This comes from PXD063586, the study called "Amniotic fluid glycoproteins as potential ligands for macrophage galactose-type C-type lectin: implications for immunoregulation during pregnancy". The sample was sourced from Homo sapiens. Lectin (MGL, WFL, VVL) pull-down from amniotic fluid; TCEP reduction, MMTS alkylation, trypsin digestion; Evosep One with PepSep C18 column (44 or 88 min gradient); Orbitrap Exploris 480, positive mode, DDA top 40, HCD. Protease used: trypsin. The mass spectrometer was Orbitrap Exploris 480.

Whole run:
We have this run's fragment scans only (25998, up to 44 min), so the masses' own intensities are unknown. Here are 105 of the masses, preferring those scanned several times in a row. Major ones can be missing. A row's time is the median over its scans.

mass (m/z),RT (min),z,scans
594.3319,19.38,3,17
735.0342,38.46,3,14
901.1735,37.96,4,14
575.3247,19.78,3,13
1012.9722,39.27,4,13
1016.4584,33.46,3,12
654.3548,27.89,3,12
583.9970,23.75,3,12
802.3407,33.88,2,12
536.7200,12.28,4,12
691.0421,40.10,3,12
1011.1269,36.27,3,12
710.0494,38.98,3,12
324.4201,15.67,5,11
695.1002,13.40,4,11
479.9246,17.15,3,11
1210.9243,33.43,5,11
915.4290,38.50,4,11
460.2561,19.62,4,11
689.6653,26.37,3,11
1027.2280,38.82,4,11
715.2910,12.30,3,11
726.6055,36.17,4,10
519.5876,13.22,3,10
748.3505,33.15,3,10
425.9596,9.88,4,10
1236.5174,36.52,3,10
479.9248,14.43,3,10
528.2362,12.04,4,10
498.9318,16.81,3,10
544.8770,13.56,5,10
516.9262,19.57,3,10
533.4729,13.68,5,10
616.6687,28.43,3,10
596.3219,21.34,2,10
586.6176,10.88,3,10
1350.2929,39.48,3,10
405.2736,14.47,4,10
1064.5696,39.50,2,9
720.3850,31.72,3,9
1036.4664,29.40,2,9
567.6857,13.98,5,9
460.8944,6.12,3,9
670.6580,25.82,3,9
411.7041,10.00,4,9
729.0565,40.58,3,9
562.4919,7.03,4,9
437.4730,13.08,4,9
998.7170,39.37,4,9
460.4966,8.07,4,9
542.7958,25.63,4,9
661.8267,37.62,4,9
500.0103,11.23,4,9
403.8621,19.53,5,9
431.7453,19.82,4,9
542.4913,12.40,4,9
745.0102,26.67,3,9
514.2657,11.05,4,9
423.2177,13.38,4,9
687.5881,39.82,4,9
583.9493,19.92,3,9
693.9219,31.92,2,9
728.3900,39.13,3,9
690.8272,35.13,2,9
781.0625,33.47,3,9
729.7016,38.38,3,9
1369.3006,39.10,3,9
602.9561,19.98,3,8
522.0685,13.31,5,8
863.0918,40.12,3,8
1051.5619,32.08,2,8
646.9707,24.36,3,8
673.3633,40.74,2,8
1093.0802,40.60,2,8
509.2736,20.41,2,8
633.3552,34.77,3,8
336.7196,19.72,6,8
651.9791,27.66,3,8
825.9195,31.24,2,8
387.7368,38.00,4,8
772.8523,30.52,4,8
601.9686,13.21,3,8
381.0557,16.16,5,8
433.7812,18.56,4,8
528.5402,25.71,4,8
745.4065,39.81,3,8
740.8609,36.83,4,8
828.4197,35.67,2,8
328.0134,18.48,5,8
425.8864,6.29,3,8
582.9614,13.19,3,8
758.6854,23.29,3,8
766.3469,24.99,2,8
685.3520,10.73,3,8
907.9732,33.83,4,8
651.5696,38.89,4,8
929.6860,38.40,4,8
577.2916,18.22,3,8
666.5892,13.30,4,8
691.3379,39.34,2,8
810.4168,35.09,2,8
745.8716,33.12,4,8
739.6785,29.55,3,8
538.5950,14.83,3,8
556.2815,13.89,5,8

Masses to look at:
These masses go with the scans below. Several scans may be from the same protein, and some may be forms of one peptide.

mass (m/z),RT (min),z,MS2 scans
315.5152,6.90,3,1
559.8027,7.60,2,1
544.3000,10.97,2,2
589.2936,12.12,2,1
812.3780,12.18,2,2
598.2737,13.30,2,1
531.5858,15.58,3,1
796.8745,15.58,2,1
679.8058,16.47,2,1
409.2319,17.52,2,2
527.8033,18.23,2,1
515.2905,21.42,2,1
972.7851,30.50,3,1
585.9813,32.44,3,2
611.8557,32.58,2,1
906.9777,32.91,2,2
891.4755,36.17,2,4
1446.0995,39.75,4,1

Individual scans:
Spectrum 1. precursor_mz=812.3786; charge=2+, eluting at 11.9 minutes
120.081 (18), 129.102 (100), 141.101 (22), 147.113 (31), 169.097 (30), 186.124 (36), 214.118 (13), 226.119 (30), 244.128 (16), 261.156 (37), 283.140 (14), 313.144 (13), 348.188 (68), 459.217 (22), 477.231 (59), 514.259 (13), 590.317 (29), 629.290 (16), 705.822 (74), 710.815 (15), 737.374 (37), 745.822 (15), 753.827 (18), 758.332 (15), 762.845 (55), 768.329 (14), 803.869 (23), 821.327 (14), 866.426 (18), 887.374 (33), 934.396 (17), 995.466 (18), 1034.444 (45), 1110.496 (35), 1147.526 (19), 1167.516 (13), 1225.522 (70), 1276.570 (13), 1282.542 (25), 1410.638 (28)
Shortlist:
1. VNK(cam)DDEEFIESNK 70%
2. VNKD(cam)DEEFIESNK 5%
From: Ceruloplasmin (CP, P00450), if the peptide is right
Fragment matches for the first candidate: y1 147.11 | y2 261.16 | y3 348.19 | y4 477.23 | y5 590.32 | y7 866.43 | y8 995.47 | y9 1110.50 | y10 1225.52 | y11 1410.64 | y11^2 705.82 | y12^2 762.85 | b2 214.12 | b4 514.26 | b5 629.29 | b6 758.33 | b7 887.37 | b8 1034.44 | b9 1147.53 | b10 1276.57 | y1-H2O 129.10 | y2-NH3 244.13 | y4-H2O 459.22 | a2 186.12 | precursor-NH3^2 803.87 | immonium F 120.08

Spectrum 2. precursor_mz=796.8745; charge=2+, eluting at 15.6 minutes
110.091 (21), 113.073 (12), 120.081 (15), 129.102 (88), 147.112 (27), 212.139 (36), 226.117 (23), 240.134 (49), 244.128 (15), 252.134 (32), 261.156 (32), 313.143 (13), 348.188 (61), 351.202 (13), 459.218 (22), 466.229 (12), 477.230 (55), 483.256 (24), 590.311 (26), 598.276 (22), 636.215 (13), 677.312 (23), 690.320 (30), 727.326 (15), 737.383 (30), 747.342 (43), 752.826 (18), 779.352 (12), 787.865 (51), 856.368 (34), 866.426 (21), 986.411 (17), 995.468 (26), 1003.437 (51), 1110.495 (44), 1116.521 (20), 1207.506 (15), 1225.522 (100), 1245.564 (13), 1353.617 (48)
Shortlist:
1. (+26)-VNKDDEEFIESNK 50%
From: Ceruloplasmin (CP, P00450), if the peptide is right
Fragment matches: y1 147.11 | y2 261.16 | y3 348.19 | y4 477.23 | y5 590.31 | y6 737.38 | y7 866.43 | y8 995.47 | y9 1110.50 | y10 1225.52 | y11 1353.62 | y11^2 677.31 | b2 240.13 | b4 483.26 | b6 727.33 | b7 856.37 | b8 1003.44 | b9 1116.52 | b10 1245.56 | y1-H2O 129.10 | y2-NH3 244.13 | y4-H2O 459.22 | y10-H2O 1207.51 | b3-NH3 351.20 | b4-NH3 466.23 | b8-NH3 986.41 | a2 212.14 | precursor-H2O^2 787.87 | immonium F 120.08

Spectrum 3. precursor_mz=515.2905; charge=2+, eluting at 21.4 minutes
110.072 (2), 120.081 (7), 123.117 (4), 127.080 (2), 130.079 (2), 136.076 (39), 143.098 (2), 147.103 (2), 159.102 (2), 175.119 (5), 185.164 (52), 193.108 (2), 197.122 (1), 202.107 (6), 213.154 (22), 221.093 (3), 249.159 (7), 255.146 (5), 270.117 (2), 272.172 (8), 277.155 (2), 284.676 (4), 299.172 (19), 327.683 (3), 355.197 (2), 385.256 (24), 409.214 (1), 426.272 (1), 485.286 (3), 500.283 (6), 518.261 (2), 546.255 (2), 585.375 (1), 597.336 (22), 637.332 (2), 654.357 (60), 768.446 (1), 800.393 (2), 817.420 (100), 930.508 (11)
Shortlist:
1. VLYGPDLPR 99%
From: Pregnancy-specific beta-1-glycoprotein 1 (PSG1, P11464) (or a close relative)
Fragment matches: y1 175.12 | y2 272.17 | y3 385.26 | y4 500.28 | y5 597.34 | y5^2 299.17 | y6 654.36 | y6^2 327.68 | y7 817.42 | y7^2 409.21 | y8 930.51 | y2-NH3 255.15 | y6-NH3 637.33 | y7-NH3 800.39 | a2 185.16 | int. YG 221.09 | int. LY-CO 249.16 | int. LY 277.16 | immonium Y 136.08

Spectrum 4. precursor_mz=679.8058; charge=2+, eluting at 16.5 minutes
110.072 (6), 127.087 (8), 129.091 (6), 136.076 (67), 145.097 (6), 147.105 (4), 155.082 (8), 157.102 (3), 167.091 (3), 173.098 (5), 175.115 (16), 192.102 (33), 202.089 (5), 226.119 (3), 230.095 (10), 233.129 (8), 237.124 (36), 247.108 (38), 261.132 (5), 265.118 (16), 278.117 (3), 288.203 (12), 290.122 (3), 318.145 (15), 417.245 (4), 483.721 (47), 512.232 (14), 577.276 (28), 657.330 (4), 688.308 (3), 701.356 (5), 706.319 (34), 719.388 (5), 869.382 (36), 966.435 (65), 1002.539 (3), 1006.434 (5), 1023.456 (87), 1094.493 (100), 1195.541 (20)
Shortlist:
1. YTAGPYEC(cam)EIR 99%
From: Pregnancy-specific beta-1-glycoprotein 1 (PSG1, P11464) (or a close relative)
Fragment matches: y2 288.20 | y3 417.25 | y4 577.28 | y5 706.32 | y6 869.38 | y7 966.44 | y7^2 483.72 | y8 1023.46 | y8^2 512.23 | y9 1094.49 | y10 1195.54 | b2 265.12 | y5-H2O 688.31 | y8-NH3 1006.43 | b2-H2O 247.11 | b3-H2O 318.15 | a2 237.12 | int. GP-CO 127.09 | int. GP 155.08 | int. AGP 226.12 | immonium Y 136.08

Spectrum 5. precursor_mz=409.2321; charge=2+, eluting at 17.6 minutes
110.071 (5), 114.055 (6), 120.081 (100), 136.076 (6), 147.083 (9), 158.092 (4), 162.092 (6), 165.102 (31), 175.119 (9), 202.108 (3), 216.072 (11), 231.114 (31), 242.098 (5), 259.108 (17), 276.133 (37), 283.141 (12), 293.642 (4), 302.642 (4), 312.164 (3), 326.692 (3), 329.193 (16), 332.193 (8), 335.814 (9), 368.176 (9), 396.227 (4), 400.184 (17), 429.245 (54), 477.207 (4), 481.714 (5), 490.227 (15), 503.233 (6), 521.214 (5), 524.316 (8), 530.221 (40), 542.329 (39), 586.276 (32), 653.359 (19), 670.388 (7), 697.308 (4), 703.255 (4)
Shortlist:
1. FQLPGQK 75%
From: Pregnancy-specific beta-1-glycoprotein 1 (PSG1, P11464), if the peptide is right
Fragment matches: y3 332.19 | y4 429.25 | y5 542.33 | y6 670.39 | b2 276.13 | y6-NH3 653.36 | b2-NH3 259.11 | int. PGQ 283.14 | immonium F 120.08

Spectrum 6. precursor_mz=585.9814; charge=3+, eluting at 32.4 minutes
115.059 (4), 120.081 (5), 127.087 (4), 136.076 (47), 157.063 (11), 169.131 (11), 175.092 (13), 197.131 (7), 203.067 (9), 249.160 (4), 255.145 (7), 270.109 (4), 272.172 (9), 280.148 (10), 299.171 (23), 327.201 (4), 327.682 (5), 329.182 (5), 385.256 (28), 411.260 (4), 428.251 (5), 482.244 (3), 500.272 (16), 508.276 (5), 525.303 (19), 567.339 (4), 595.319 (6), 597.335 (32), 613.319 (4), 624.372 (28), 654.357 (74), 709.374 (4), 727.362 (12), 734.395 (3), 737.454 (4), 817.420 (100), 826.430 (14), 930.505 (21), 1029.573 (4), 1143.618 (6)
Against scan 3, the neutral mass is about 726.36 Da heavier. Shared peaks include scan 3's y2, y3, y5, y5^2, y6, y6^2, y7 and y8.
Shortlist:
1. SDPVTLNVLYGPDLPR 99%
From: Pregnancy-specific beta-1-glycoprotein 1 (PSG1, P11464) (or a close relative)
Fragment matches: y2 272.17 | y3 385.26 | y5 597.34 | y5^2 299.17 | y6 654.36 | y6^2 327.68 | y7 817.42 | y8 930.51 | y9 1029.57 | y10 1143.62 | b2 203.07 | b6 613.32 | b7 727.36 | b8 826.43 | y2-NH3 255.15 | int. GPD 270.11 | int. LNV 327.20 | int. TLN 329.18 | int. PVTL 411.26 | int. VTLN 428.25 | int. PVTLN 525.30 | int. PVTLNV 624.37 | immonium Y 136.08

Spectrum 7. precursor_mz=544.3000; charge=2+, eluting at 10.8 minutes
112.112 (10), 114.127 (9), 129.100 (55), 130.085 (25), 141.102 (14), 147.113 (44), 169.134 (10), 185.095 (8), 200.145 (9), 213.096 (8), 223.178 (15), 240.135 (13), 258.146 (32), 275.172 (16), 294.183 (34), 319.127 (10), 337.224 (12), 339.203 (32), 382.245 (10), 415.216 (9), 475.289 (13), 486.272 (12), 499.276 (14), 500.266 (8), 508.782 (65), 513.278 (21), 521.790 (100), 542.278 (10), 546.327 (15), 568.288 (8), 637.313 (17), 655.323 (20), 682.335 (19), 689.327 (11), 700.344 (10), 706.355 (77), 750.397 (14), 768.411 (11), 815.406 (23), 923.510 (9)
Shortlist:
1. (+26)-MEVRASLQK 90%
From: Rab GTPase-activating protein 1-like (RABGAP1L, Q5R372)
Fragment matches: y1 147.11 | y2 275.17 | y4 475.29 | y5 546.33 | b4 542.28 | b6 700.34 | y1-NH3 130.09 | y2-NH3 258.15 | b6-H2O 682.34

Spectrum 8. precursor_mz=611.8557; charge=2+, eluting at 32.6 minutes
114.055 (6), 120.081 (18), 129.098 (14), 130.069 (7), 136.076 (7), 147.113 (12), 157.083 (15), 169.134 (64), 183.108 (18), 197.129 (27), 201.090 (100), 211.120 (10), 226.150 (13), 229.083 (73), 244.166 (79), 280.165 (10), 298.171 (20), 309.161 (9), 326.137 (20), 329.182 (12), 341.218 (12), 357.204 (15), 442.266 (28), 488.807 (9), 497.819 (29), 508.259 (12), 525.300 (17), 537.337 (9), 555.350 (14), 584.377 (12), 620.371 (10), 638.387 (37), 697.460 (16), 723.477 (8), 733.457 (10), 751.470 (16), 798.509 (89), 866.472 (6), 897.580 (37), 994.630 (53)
Shortlist:
1. (+26)-SDPVTLNLLPK 85%
From: Pregnancy-specific beta-1-glycoprotein 1 (PSG1, P11464) (or a close relative)
Fragment matches: y1 147.11 | y2 244.17 | y5 584.38 | y6 697.46 | y7 798.51 | y8 897.58 | y9 994.63 | y9^2 497.82 | b1 114.06 | b2 229.08 | b3 326.14 | a2 201.09 | int. PV-CO 169.13 | int. PV 197.13 | int. TLN 329.18 | int. LNL 341.22 | int. TLNL 442.27 | int. PVTLN 525.30 | int. PVTLNL 638.39

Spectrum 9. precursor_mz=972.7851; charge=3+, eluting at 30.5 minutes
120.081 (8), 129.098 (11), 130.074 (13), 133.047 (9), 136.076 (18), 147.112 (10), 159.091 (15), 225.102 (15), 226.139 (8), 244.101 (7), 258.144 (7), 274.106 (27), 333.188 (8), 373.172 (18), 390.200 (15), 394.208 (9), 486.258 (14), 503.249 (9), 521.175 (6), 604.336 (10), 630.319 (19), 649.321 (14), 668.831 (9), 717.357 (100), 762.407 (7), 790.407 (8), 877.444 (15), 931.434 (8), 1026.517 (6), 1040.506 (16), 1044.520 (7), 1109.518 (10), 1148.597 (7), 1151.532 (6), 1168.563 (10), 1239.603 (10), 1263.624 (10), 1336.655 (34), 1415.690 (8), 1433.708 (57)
Shortlist:
1. SGEVLYLSC(cam)SADSNPPAQYSWTINEK 99%
From: Pregnancy-specific beta-1-glycoprotein 1 (PSG1, P11464)
Fragment matches: y1 147.11 | y3 390.20 | y5 604.34 | y6 790.41 | y7 877.44 | y8 1040.51 | y9 1168.56 | y10 1239.60 | y11 1336.66 | y11^2 668.83 | y12 1433.71 | y12^2 717.36 | b3 274.11 | b4 373.17 | b5 486.26 | b6 649.32 | b7 762.41 | y2-H2O 258.14 | y9-NH3 1151.53 | y12-H2O 1415.69 | int. PPAQ 394.21 | immonium Y 136.08 | immonium W 159.09

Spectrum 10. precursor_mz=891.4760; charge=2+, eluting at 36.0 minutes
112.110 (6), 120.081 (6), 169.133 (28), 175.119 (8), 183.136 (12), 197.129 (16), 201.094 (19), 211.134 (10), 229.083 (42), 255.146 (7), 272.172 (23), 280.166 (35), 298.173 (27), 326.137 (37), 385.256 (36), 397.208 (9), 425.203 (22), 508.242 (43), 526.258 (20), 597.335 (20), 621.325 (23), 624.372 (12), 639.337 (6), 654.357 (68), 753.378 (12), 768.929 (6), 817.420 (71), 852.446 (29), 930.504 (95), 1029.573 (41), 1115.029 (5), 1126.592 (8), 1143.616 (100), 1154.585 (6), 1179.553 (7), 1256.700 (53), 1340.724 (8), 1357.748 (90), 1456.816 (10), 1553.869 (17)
Relative to scan 6, the neutral mass is about 26.02 Da heavier. The peaks in common include that scan's y2, y3, y5, y6, y7, y8, y9 and y10. Moved by the same mass: scan 6's b2 to 229.08, b6 to 639.34, b7 to 753.38, b8 to 852.45.
Shortlist:
1. (+26)-SDPVTLNVLYGPDLPR 90%
From: Pregnancy-specific beta-1-glycoprotein 1 (PSG1, P11464) (or a close relative)
Fragment matches: y1 175.12 | y2 272.17 | y3 385.26 | y5 597.34 | y6 654.36 | y7 817.42 | y8 930.50 | y9 1029.57 | y10 1143.62 | y11 1256.70 | y12 1357.75 | y13 1456.82 | y14 1553.87 | b2 229.08 | b3 326.14 | b4 425.20 | b6 639.34 | b7 753.38 | b8 852.45 | y2-NH3 255.15 | y10-NH3 1126.59 | y12-NH3 1340.72 | y14-NH3^2 768.93 | b5-H2O 508.24 | b6-H2O 621.33 | a4 397.21 | int. PV-CO 169.13 | int. PV 197.13 | int. PVTLNV 624.37

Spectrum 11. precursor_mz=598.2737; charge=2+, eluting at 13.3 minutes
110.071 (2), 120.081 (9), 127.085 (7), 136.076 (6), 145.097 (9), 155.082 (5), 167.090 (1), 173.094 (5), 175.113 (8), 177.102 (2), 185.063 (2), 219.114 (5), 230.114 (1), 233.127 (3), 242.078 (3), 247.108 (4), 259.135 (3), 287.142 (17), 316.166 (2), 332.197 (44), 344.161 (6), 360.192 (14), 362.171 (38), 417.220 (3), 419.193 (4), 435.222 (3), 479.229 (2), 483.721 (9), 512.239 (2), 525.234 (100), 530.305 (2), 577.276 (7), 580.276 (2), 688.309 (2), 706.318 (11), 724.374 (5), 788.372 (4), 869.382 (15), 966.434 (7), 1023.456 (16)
Against scan 4, the neutral mass is about 163.06 Da lighter. Recurring here: that scan's y4, y5, y6, y7, y7^2 and y8.
Shortlist:
1. TAGPYEC(cam)EIR 99%
From: Pregnancy-specific beta-1-glycoprotein 1 (PSG1, P11464) (or a close relative)
Fragment matches: y4 577.28 | y5 706.32 | y6 869.38 | y7 966.43 | y7^2 483.72 | y8 1023.46 | b2 173.09 | b3 230.11 | y5-H2O 688.31 | b2-H2O 155.08 | a2 145.10 | immonium Y 136.08

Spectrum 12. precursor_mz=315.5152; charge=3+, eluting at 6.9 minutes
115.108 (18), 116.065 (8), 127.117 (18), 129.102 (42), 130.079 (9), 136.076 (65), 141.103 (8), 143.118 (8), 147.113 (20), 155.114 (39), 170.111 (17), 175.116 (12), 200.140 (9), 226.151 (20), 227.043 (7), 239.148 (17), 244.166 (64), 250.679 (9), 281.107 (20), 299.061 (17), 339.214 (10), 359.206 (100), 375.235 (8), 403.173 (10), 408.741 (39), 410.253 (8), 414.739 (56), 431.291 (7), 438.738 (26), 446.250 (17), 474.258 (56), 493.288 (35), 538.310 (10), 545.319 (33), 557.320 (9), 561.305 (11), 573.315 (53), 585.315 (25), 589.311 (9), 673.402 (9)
Shortlist:
1. (cam)-AVRPGYPK 85%
From: Vitronectin (VTN, P04004)
Fragment matches: y1 147.11 | y2 244.17 | y5 561.31 | y6^2 359.21 | y7^2 408.74 | b5 538.31 | y1-H2O 129.10 | a2 200.14 | int. VRPG 410.25 | immonium Y 136.08

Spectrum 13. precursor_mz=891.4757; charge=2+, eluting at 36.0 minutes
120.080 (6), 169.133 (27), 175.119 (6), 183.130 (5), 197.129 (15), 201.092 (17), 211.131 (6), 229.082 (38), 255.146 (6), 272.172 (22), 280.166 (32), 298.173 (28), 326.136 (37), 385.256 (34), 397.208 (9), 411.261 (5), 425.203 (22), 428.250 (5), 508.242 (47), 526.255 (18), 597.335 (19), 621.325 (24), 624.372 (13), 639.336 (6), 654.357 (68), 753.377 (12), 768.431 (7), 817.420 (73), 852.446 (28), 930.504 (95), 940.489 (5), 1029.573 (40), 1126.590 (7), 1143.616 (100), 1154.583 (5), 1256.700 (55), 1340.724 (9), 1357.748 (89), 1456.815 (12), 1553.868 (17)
Same precursor as scan 10 and at about the same time. The peaks in common include that scan's y7, y8, y9, y10, y11, y12, y13 and y14.
Shortlist:
1. (+26)-SDPVTLNVLYGPDLPR 90%
From: Pregnancy-specific beta-1-glycoprotein 1 (PSG1, P11464) (or a close relative)
Fragment matches: y1 175.12 | y2 272.17 | y3 385.26 | y5 597.34 | y6 654.36 | y7 817.42 | y8 930.50 | y9 1029.57 | y10 1143.62 | y11 1256.70 | y12 1357.75 | y13 1456.82 | y14 1553.87 | b2 229.08 | b3 326.14 | b4 425.20 | b5 526.26 | b6 639.34 | b7 753.38 | b8 852.45 | y2-NH3 255.15 | y10-NH3 1126.59 | y12-NH3 1340.72 | y14-H2O^2 768.43 | b5-H2O 508.24 | b6-H2O 621.33 | a4 397.21 | int. PV-CO 169.13 | int. PV 197.13 | int. PVTL 411.26 | int. VTLN 428.25 | int. PVTLNV 624.37

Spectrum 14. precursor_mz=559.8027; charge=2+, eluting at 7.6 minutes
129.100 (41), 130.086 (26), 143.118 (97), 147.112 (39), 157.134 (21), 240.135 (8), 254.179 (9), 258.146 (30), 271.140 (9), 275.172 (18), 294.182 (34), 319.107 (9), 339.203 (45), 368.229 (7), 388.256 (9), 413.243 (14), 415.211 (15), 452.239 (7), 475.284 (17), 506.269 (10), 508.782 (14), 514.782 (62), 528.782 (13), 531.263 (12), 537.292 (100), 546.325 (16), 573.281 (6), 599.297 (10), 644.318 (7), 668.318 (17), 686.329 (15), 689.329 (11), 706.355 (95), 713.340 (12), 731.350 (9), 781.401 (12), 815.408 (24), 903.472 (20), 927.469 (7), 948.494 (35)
Against scan 7, the neutral mass is about 31.01 Da heavier. Recurring here: scan 7's y1, y2, y4 and y5. Shifted by that mass: scan 7's b4 to 573.28, b6 to 731.35.
Shortlist:
1. (cam)-MEVRASLQK 70%
From: Rab GTPase-activating protein 1-like (RABGAP1L, Q5R372), if the peptide is right
Fragment matches: y1 147.11 | y2 275.17 | y3 388.26 | y4 475.28 | y5 546.33 | b4 573.28 | b5 644.32 | b6 731.35 | y1-NH3 130.09 | y2-NH3 258.15 | b6-H2O 713.34

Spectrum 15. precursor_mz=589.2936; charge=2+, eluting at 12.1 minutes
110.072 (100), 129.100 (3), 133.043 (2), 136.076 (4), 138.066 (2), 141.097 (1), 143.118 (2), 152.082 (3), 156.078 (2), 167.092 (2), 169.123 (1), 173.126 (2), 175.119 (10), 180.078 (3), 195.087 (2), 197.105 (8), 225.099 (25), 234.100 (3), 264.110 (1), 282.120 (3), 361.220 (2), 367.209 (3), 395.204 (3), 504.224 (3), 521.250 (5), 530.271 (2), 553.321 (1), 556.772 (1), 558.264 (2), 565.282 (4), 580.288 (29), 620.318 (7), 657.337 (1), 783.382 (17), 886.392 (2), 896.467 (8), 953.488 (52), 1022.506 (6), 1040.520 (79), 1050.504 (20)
Shortlist:
1. HSGLYVC(cam)SVR 99%
From: Pregnancy-specific beta-1-glycoprotein 1 (PSG1, P11464) (or a close relative)
Fragment matches: y1 175.12 | y3 361.22 | y4 521.25 | y5 620.32 | y6 783.38 | y7 896.47 | y8 953.49 | y9 1040.52 | b2 225.10 | b3 282.12 | b4 395.20 | b5 558.26 | b6 657.34 | y4-NH3 504.22 | y9-H2O 1022.51 | b3-H2O 264.11 | b8-H2O 886.39 | a2 197.11 | a4 367.21 | a5 530.27 | precursor-H2O^2 580.29 | immonium H 110.07 | immonium C(cam) 133.04 | immonium Y 136.08

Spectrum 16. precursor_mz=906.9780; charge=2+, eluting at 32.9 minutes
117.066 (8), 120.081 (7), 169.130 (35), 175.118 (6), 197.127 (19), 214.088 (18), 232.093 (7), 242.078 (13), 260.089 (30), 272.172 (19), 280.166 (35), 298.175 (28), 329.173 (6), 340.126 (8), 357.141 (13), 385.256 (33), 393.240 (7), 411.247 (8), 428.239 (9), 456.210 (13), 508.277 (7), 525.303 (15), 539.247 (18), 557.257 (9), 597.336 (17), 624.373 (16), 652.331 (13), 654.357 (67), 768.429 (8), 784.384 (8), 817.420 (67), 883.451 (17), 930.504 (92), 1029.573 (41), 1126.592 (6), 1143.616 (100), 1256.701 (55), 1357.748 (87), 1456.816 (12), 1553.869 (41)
Relative to scan 6, this peptide measures about 57.02 Da heavier. Recurring here: scan 6's y2, y3, y5, y6, y7, y8, y9 and y10. Moved by the same mass: scan 6's b2 to 260.09, b7 to 784.38, b8 to 883.45.
Shortlist:
1. (cam)-SDPVTLNVLYGPDLPR 70%
From: Pregnancy-specific beta-1-glycoprotein 1 (PSG1, P11464) (or a close relative), if the peptide is right
Fragment matches: y1 175.12 | y2 272.17 | y3 385.26 | y5 597.34 | y6 654.36 | y7 817.42 | y8 930.50 | y9 1029.57 | y10 1143.62 | y11 1256.70 | y12 1357.75 | y13 1456.82 | y14 1553.87 | b2 260.09 | b3 357.14 | b4 456.21 | b5 557.26 | b7 784.38 | b8 883.45 | y10-NH3 1126.59 | y14-H2O^2 768.43 | b2-H2O 242.08 | b5-H2O 539.25 | b6-H2O 652.33 | a1 117.07 | a2 232.09 | int. PV 197.13 | int. PVT-H2O 280.17 | int. PVT 298.18 | int. PVTLN 525.30 | int. PVTLNV 624.37

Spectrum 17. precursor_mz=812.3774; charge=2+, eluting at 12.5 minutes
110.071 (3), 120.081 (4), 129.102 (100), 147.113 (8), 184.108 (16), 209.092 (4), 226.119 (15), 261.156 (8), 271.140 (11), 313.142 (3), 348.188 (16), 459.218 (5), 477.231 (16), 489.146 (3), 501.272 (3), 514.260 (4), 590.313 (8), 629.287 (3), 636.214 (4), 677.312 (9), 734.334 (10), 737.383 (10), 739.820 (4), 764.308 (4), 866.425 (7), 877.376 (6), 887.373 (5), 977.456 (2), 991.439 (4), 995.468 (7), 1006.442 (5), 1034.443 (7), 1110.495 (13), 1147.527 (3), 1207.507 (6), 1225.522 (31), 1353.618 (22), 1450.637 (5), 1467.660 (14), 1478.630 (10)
Shortlist:
1. (cam)-VNKDDEEFIESNK 80%
From: Ceruloplasmin (CP, P00450), if the peptide is right
Fragment matches: y1 147.11 | y2 261.16 | y3 348.19 | y4 477.23 | y5 590.31 | y6 737.38 | y7 866.43 | y8 995.47 | y9 1110.50 | y10 1225.52 | y11 1353.62 | y11^2 677.31 | y12 1467.66 | y12^2 734.33 | b2 271.14 | b4 514.26 | b5 629.29 | b7 887.37 | b8 1034.44 | b9 1147.53 | y4-H2O 459.22 | y8-H2O 977.46 | y10-H2O 1207.51 | y12-NH3 1450.64 | a1 129.10 | a8 1006.44 | int. DDEE 489.15 | immonium F 120.08

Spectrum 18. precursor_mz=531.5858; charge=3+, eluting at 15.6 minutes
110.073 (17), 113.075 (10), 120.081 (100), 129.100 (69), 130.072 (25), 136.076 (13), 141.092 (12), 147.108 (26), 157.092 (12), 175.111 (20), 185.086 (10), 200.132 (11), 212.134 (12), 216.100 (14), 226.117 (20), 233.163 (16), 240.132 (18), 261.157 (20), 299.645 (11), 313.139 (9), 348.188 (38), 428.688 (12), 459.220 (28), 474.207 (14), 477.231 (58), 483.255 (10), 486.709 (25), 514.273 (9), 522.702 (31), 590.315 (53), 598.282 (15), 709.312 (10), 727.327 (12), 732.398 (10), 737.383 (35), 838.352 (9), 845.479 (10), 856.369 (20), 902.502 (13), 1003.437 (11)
Shortlist:
1. (+26)-VNKDDEEFIESNK 80%
From: Ceruloplasmin (CP, P00450), if the peptide is right
Fragment matches: y2 261.16 | y3 348.19 | y4 477.23 | y5 590.32 | y6 737.38 | b2 240.13 | b4 483.26 | b5 598.28 | b5^2 299.65 | b6 727.33 | b7 856.37 | b7^2 428.69 | b8 1003.44 | y4-H2O 459.22 | b6-H2O 709.31 | b7-H2O 838.35 | immonium F 120.08

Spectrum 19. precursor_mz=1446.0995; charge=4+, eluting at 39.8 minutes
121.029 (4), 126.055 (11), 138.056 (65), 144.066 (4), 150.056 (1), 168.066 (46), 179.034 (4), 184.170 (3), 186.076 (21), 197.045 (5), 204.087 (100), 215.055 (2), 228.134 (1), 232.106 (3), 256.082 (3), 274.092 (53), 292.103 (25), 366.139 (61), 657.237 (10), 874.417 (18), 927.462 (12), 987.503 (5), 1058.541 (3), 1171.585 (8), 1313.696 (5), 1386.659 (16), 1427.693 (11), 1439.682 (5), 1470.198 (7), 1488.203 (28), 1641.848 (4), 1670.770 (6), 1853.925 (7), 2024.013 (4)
Shortlist:
1. NISDGFDGIPDNVDAALALPAHSYSGR carrying about 3009 Da of N-glycan of unsettled composition 90%
From: Vitronectin (VTN, P04004)
Fragment matches: y8 874.42 | y9 987.50 | y10 1058.54 | y13 1313.70 | y16 1641.85 | y18 1853.93 | y18^2 927.46 | y20 2024.01 | b2 228.13 | oxonium HexNAc fragment 138.06 | oxonium HexNAc fragment 144.07 | oxonium HexNAc-2H2O 168.07 | oxonium HexNAc-H2O 186.08 | oxonium HexNAc 204.09 | oxonium NeuAc-H2O 274.09 | oxonium NeuAc 292.10 | oxonium HexHexNAc 366.14 | oxonium HexHexNAcNeuAc 657.24 | Y0^2 1386.66 | Y1^2 1488.20 | Y3^2 1670.77

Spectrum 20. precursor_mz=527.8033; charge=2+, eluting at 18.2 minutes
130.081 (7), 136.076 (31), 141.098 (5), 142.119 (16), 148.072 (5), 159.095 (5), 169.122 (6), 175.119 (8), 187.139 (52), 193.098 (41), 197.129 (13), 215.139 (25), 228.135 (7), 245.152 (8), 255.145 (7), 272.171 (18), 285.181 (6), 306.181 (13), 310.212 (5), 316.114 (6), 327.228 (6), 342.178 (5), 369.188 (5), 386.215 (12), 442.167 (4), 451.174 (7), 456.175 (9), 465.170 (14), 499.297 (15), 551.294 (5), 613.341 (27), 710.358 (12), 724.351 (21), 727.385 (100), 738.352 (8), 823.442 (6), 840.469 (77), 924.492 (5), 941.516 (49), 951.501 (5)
Shortlist:
1. ITINNLNPR 99%
From: Pregnancy-specific beta-1-glycoprotein 1 (PSG1, P11464) (or a close relative)
Fragment matches: y1 175.12 | y2 272.17 | y3 386.22 | y4 499.30 | y5 613.34 | y6 727.39 | y7 840.47 | y8 941.52 | b2 215.14 | y2-NH3 255.15 | y3-NH3 369.19 | y6-NH3 710.36 | y7-NH3 823.44 | y8-NH3 924.49 | b2-H2O 197.13 | b3-H2O 310.21 | int. IN 228.14 | int. INN 342.18

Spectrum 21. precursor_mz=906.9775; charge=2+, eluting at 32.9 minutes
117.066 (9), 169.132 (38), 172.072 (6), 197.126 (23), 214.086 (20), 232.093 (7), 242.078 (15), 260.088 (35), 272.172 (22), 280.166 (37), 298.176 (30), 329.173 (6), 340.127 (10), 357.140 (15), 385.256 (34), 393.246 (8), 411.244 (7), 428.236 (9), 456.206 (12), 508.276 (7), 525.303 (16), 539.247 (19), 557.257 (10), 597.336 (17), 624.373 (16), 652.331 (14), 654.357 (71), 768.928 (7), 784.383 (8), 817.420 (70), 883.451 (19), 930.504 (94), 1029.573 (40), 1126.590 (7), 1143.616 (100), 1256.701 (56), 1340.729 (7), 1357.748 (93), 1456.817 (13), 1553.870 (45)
Compared with scan 6, the neutral mass is about 57.02 Da heavier. The peaks in common include scan 6's y2, y3, y5, y6, y7, y8, y9 and y10. Moved by the same mass: that scan's b2 to 260.09, b7 to 784.38, b8 to 883.45.
Shortlist:
1. (cam)-SDPVTLNVLYGPDLPR 65%
2. SD(cam)PVTLNVLYGPDLPR 10%
From: Pregnancy-specific beta-1-glycoprotein 1 (PSG1, P11464) (or a close relative), if the peptide is right
Fragment matches for the first candidate: y2 272.17 | y3 385.26 | y5 597.34 | y6 654.36 | y7 817.42 | y8 930.50 | y9 1029.57 | y10 1143.62 | y11 1256.70 | y12 1357.75 | y13 1456.82 | y14 1553.87 | b2 260.09 | b3 357.14 | b4 456.21 | b5 557.26 | b7 784.38 | b8 883.45 | y10-NH3 1126.59 | y12-NH3 1340.73 | y14-NH3^2 768.93 | b2-H2O 242.08 | b5-H2O 539.25 | b6-H2O 652.33 | a1 117.07 | a2 232.09 | int. PVT-H2O 280.17 | int. PVT 298.18 | int. PVTLN 525.30 | int. PVTLNV 624.37

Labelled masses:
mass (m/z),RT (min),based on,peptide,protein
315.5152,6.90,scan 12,(cam)-AVRPGYPK,VTN
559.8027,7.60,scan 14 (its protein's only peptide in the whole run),(cam)-MEVRASLQK (uncertain),"RABGAP1L, if the peptide is right (rests on one peptide)"
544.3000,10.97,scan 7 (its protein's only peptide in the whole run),(+26)-MEVRASLQK,RABGAP1L (rests on one peptide)
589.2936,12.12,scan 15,HSGLYVC(cam)SVR,PSG1 (or a close relative)
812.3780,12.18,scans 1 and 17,(cam)-VNKDDEEFIESNK (uncertain),"CP, if the peptide is right"
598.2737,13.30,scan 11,TAGPYEC(cam)EIR,PSG1 (or a close relative)
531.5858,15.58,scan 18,(+26)-VNKDDEEFIESNK (uncertain),"CP, if the peptide is right"
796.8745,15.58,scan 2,(+26)-VNKDDEEFIESNK (uncertain),"CP, if the peptide is right"
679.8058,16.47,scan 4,YTAGPYEC(cam)EIR,PSG1 (or a close relative)
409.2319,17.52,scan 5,FQLPGQK (uncertain),"PSG1, if the peptide is right"
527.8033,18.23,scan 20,ITINNLNPR,PSG1 (or a close relative)
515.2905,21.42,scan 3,VLYGPDLPR,PSG1 (or a close relative)
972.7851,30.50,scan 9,SGEVLYLSC(cam)SADSNPPAQYSWTINEK,PSG1
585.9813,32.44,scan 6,SDPVTLNVLYGPDLPR,PSG1 (or a close relative)
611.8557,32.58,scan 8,(+26)-SDPVTLNLLPK,PSG1 (or a close relative)
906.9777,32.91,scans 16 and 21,(cam)-SDPVTLNVLYGPDLPR (uncertain),"PSG1 (or a close relative), if the peptide is right"
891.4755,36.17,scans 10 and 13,(+26)-SDPVTLNVLYGPDLPR,PSG1 (or a close relative)
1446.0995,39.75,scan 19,NISDGFDGIPDNVDAALALPAHSYSGR plus an N-glycan near 3009 Da; its composition is open,VTN

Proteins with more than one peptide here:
- Scans 3, 4, 6, 8, 9, 10, 11, 13, 15 and 20: 8 peptides of Pregnancy-specific beta-1-glycoprotein 1 (PSG1, P11464). These scans cover residues 210-220, 228-238, 244-252, 321-336, 346-371 and 388-397 of its 419 residues. 7 of the peptides could also come from a close relative. Scans 5, 16 and 21 may belong here too.
- Scans 12 and 19: 2 peptides of Vitronectin (VTN, P04004). These scans cover residues 187-194 and 242-268 of its 478 residues.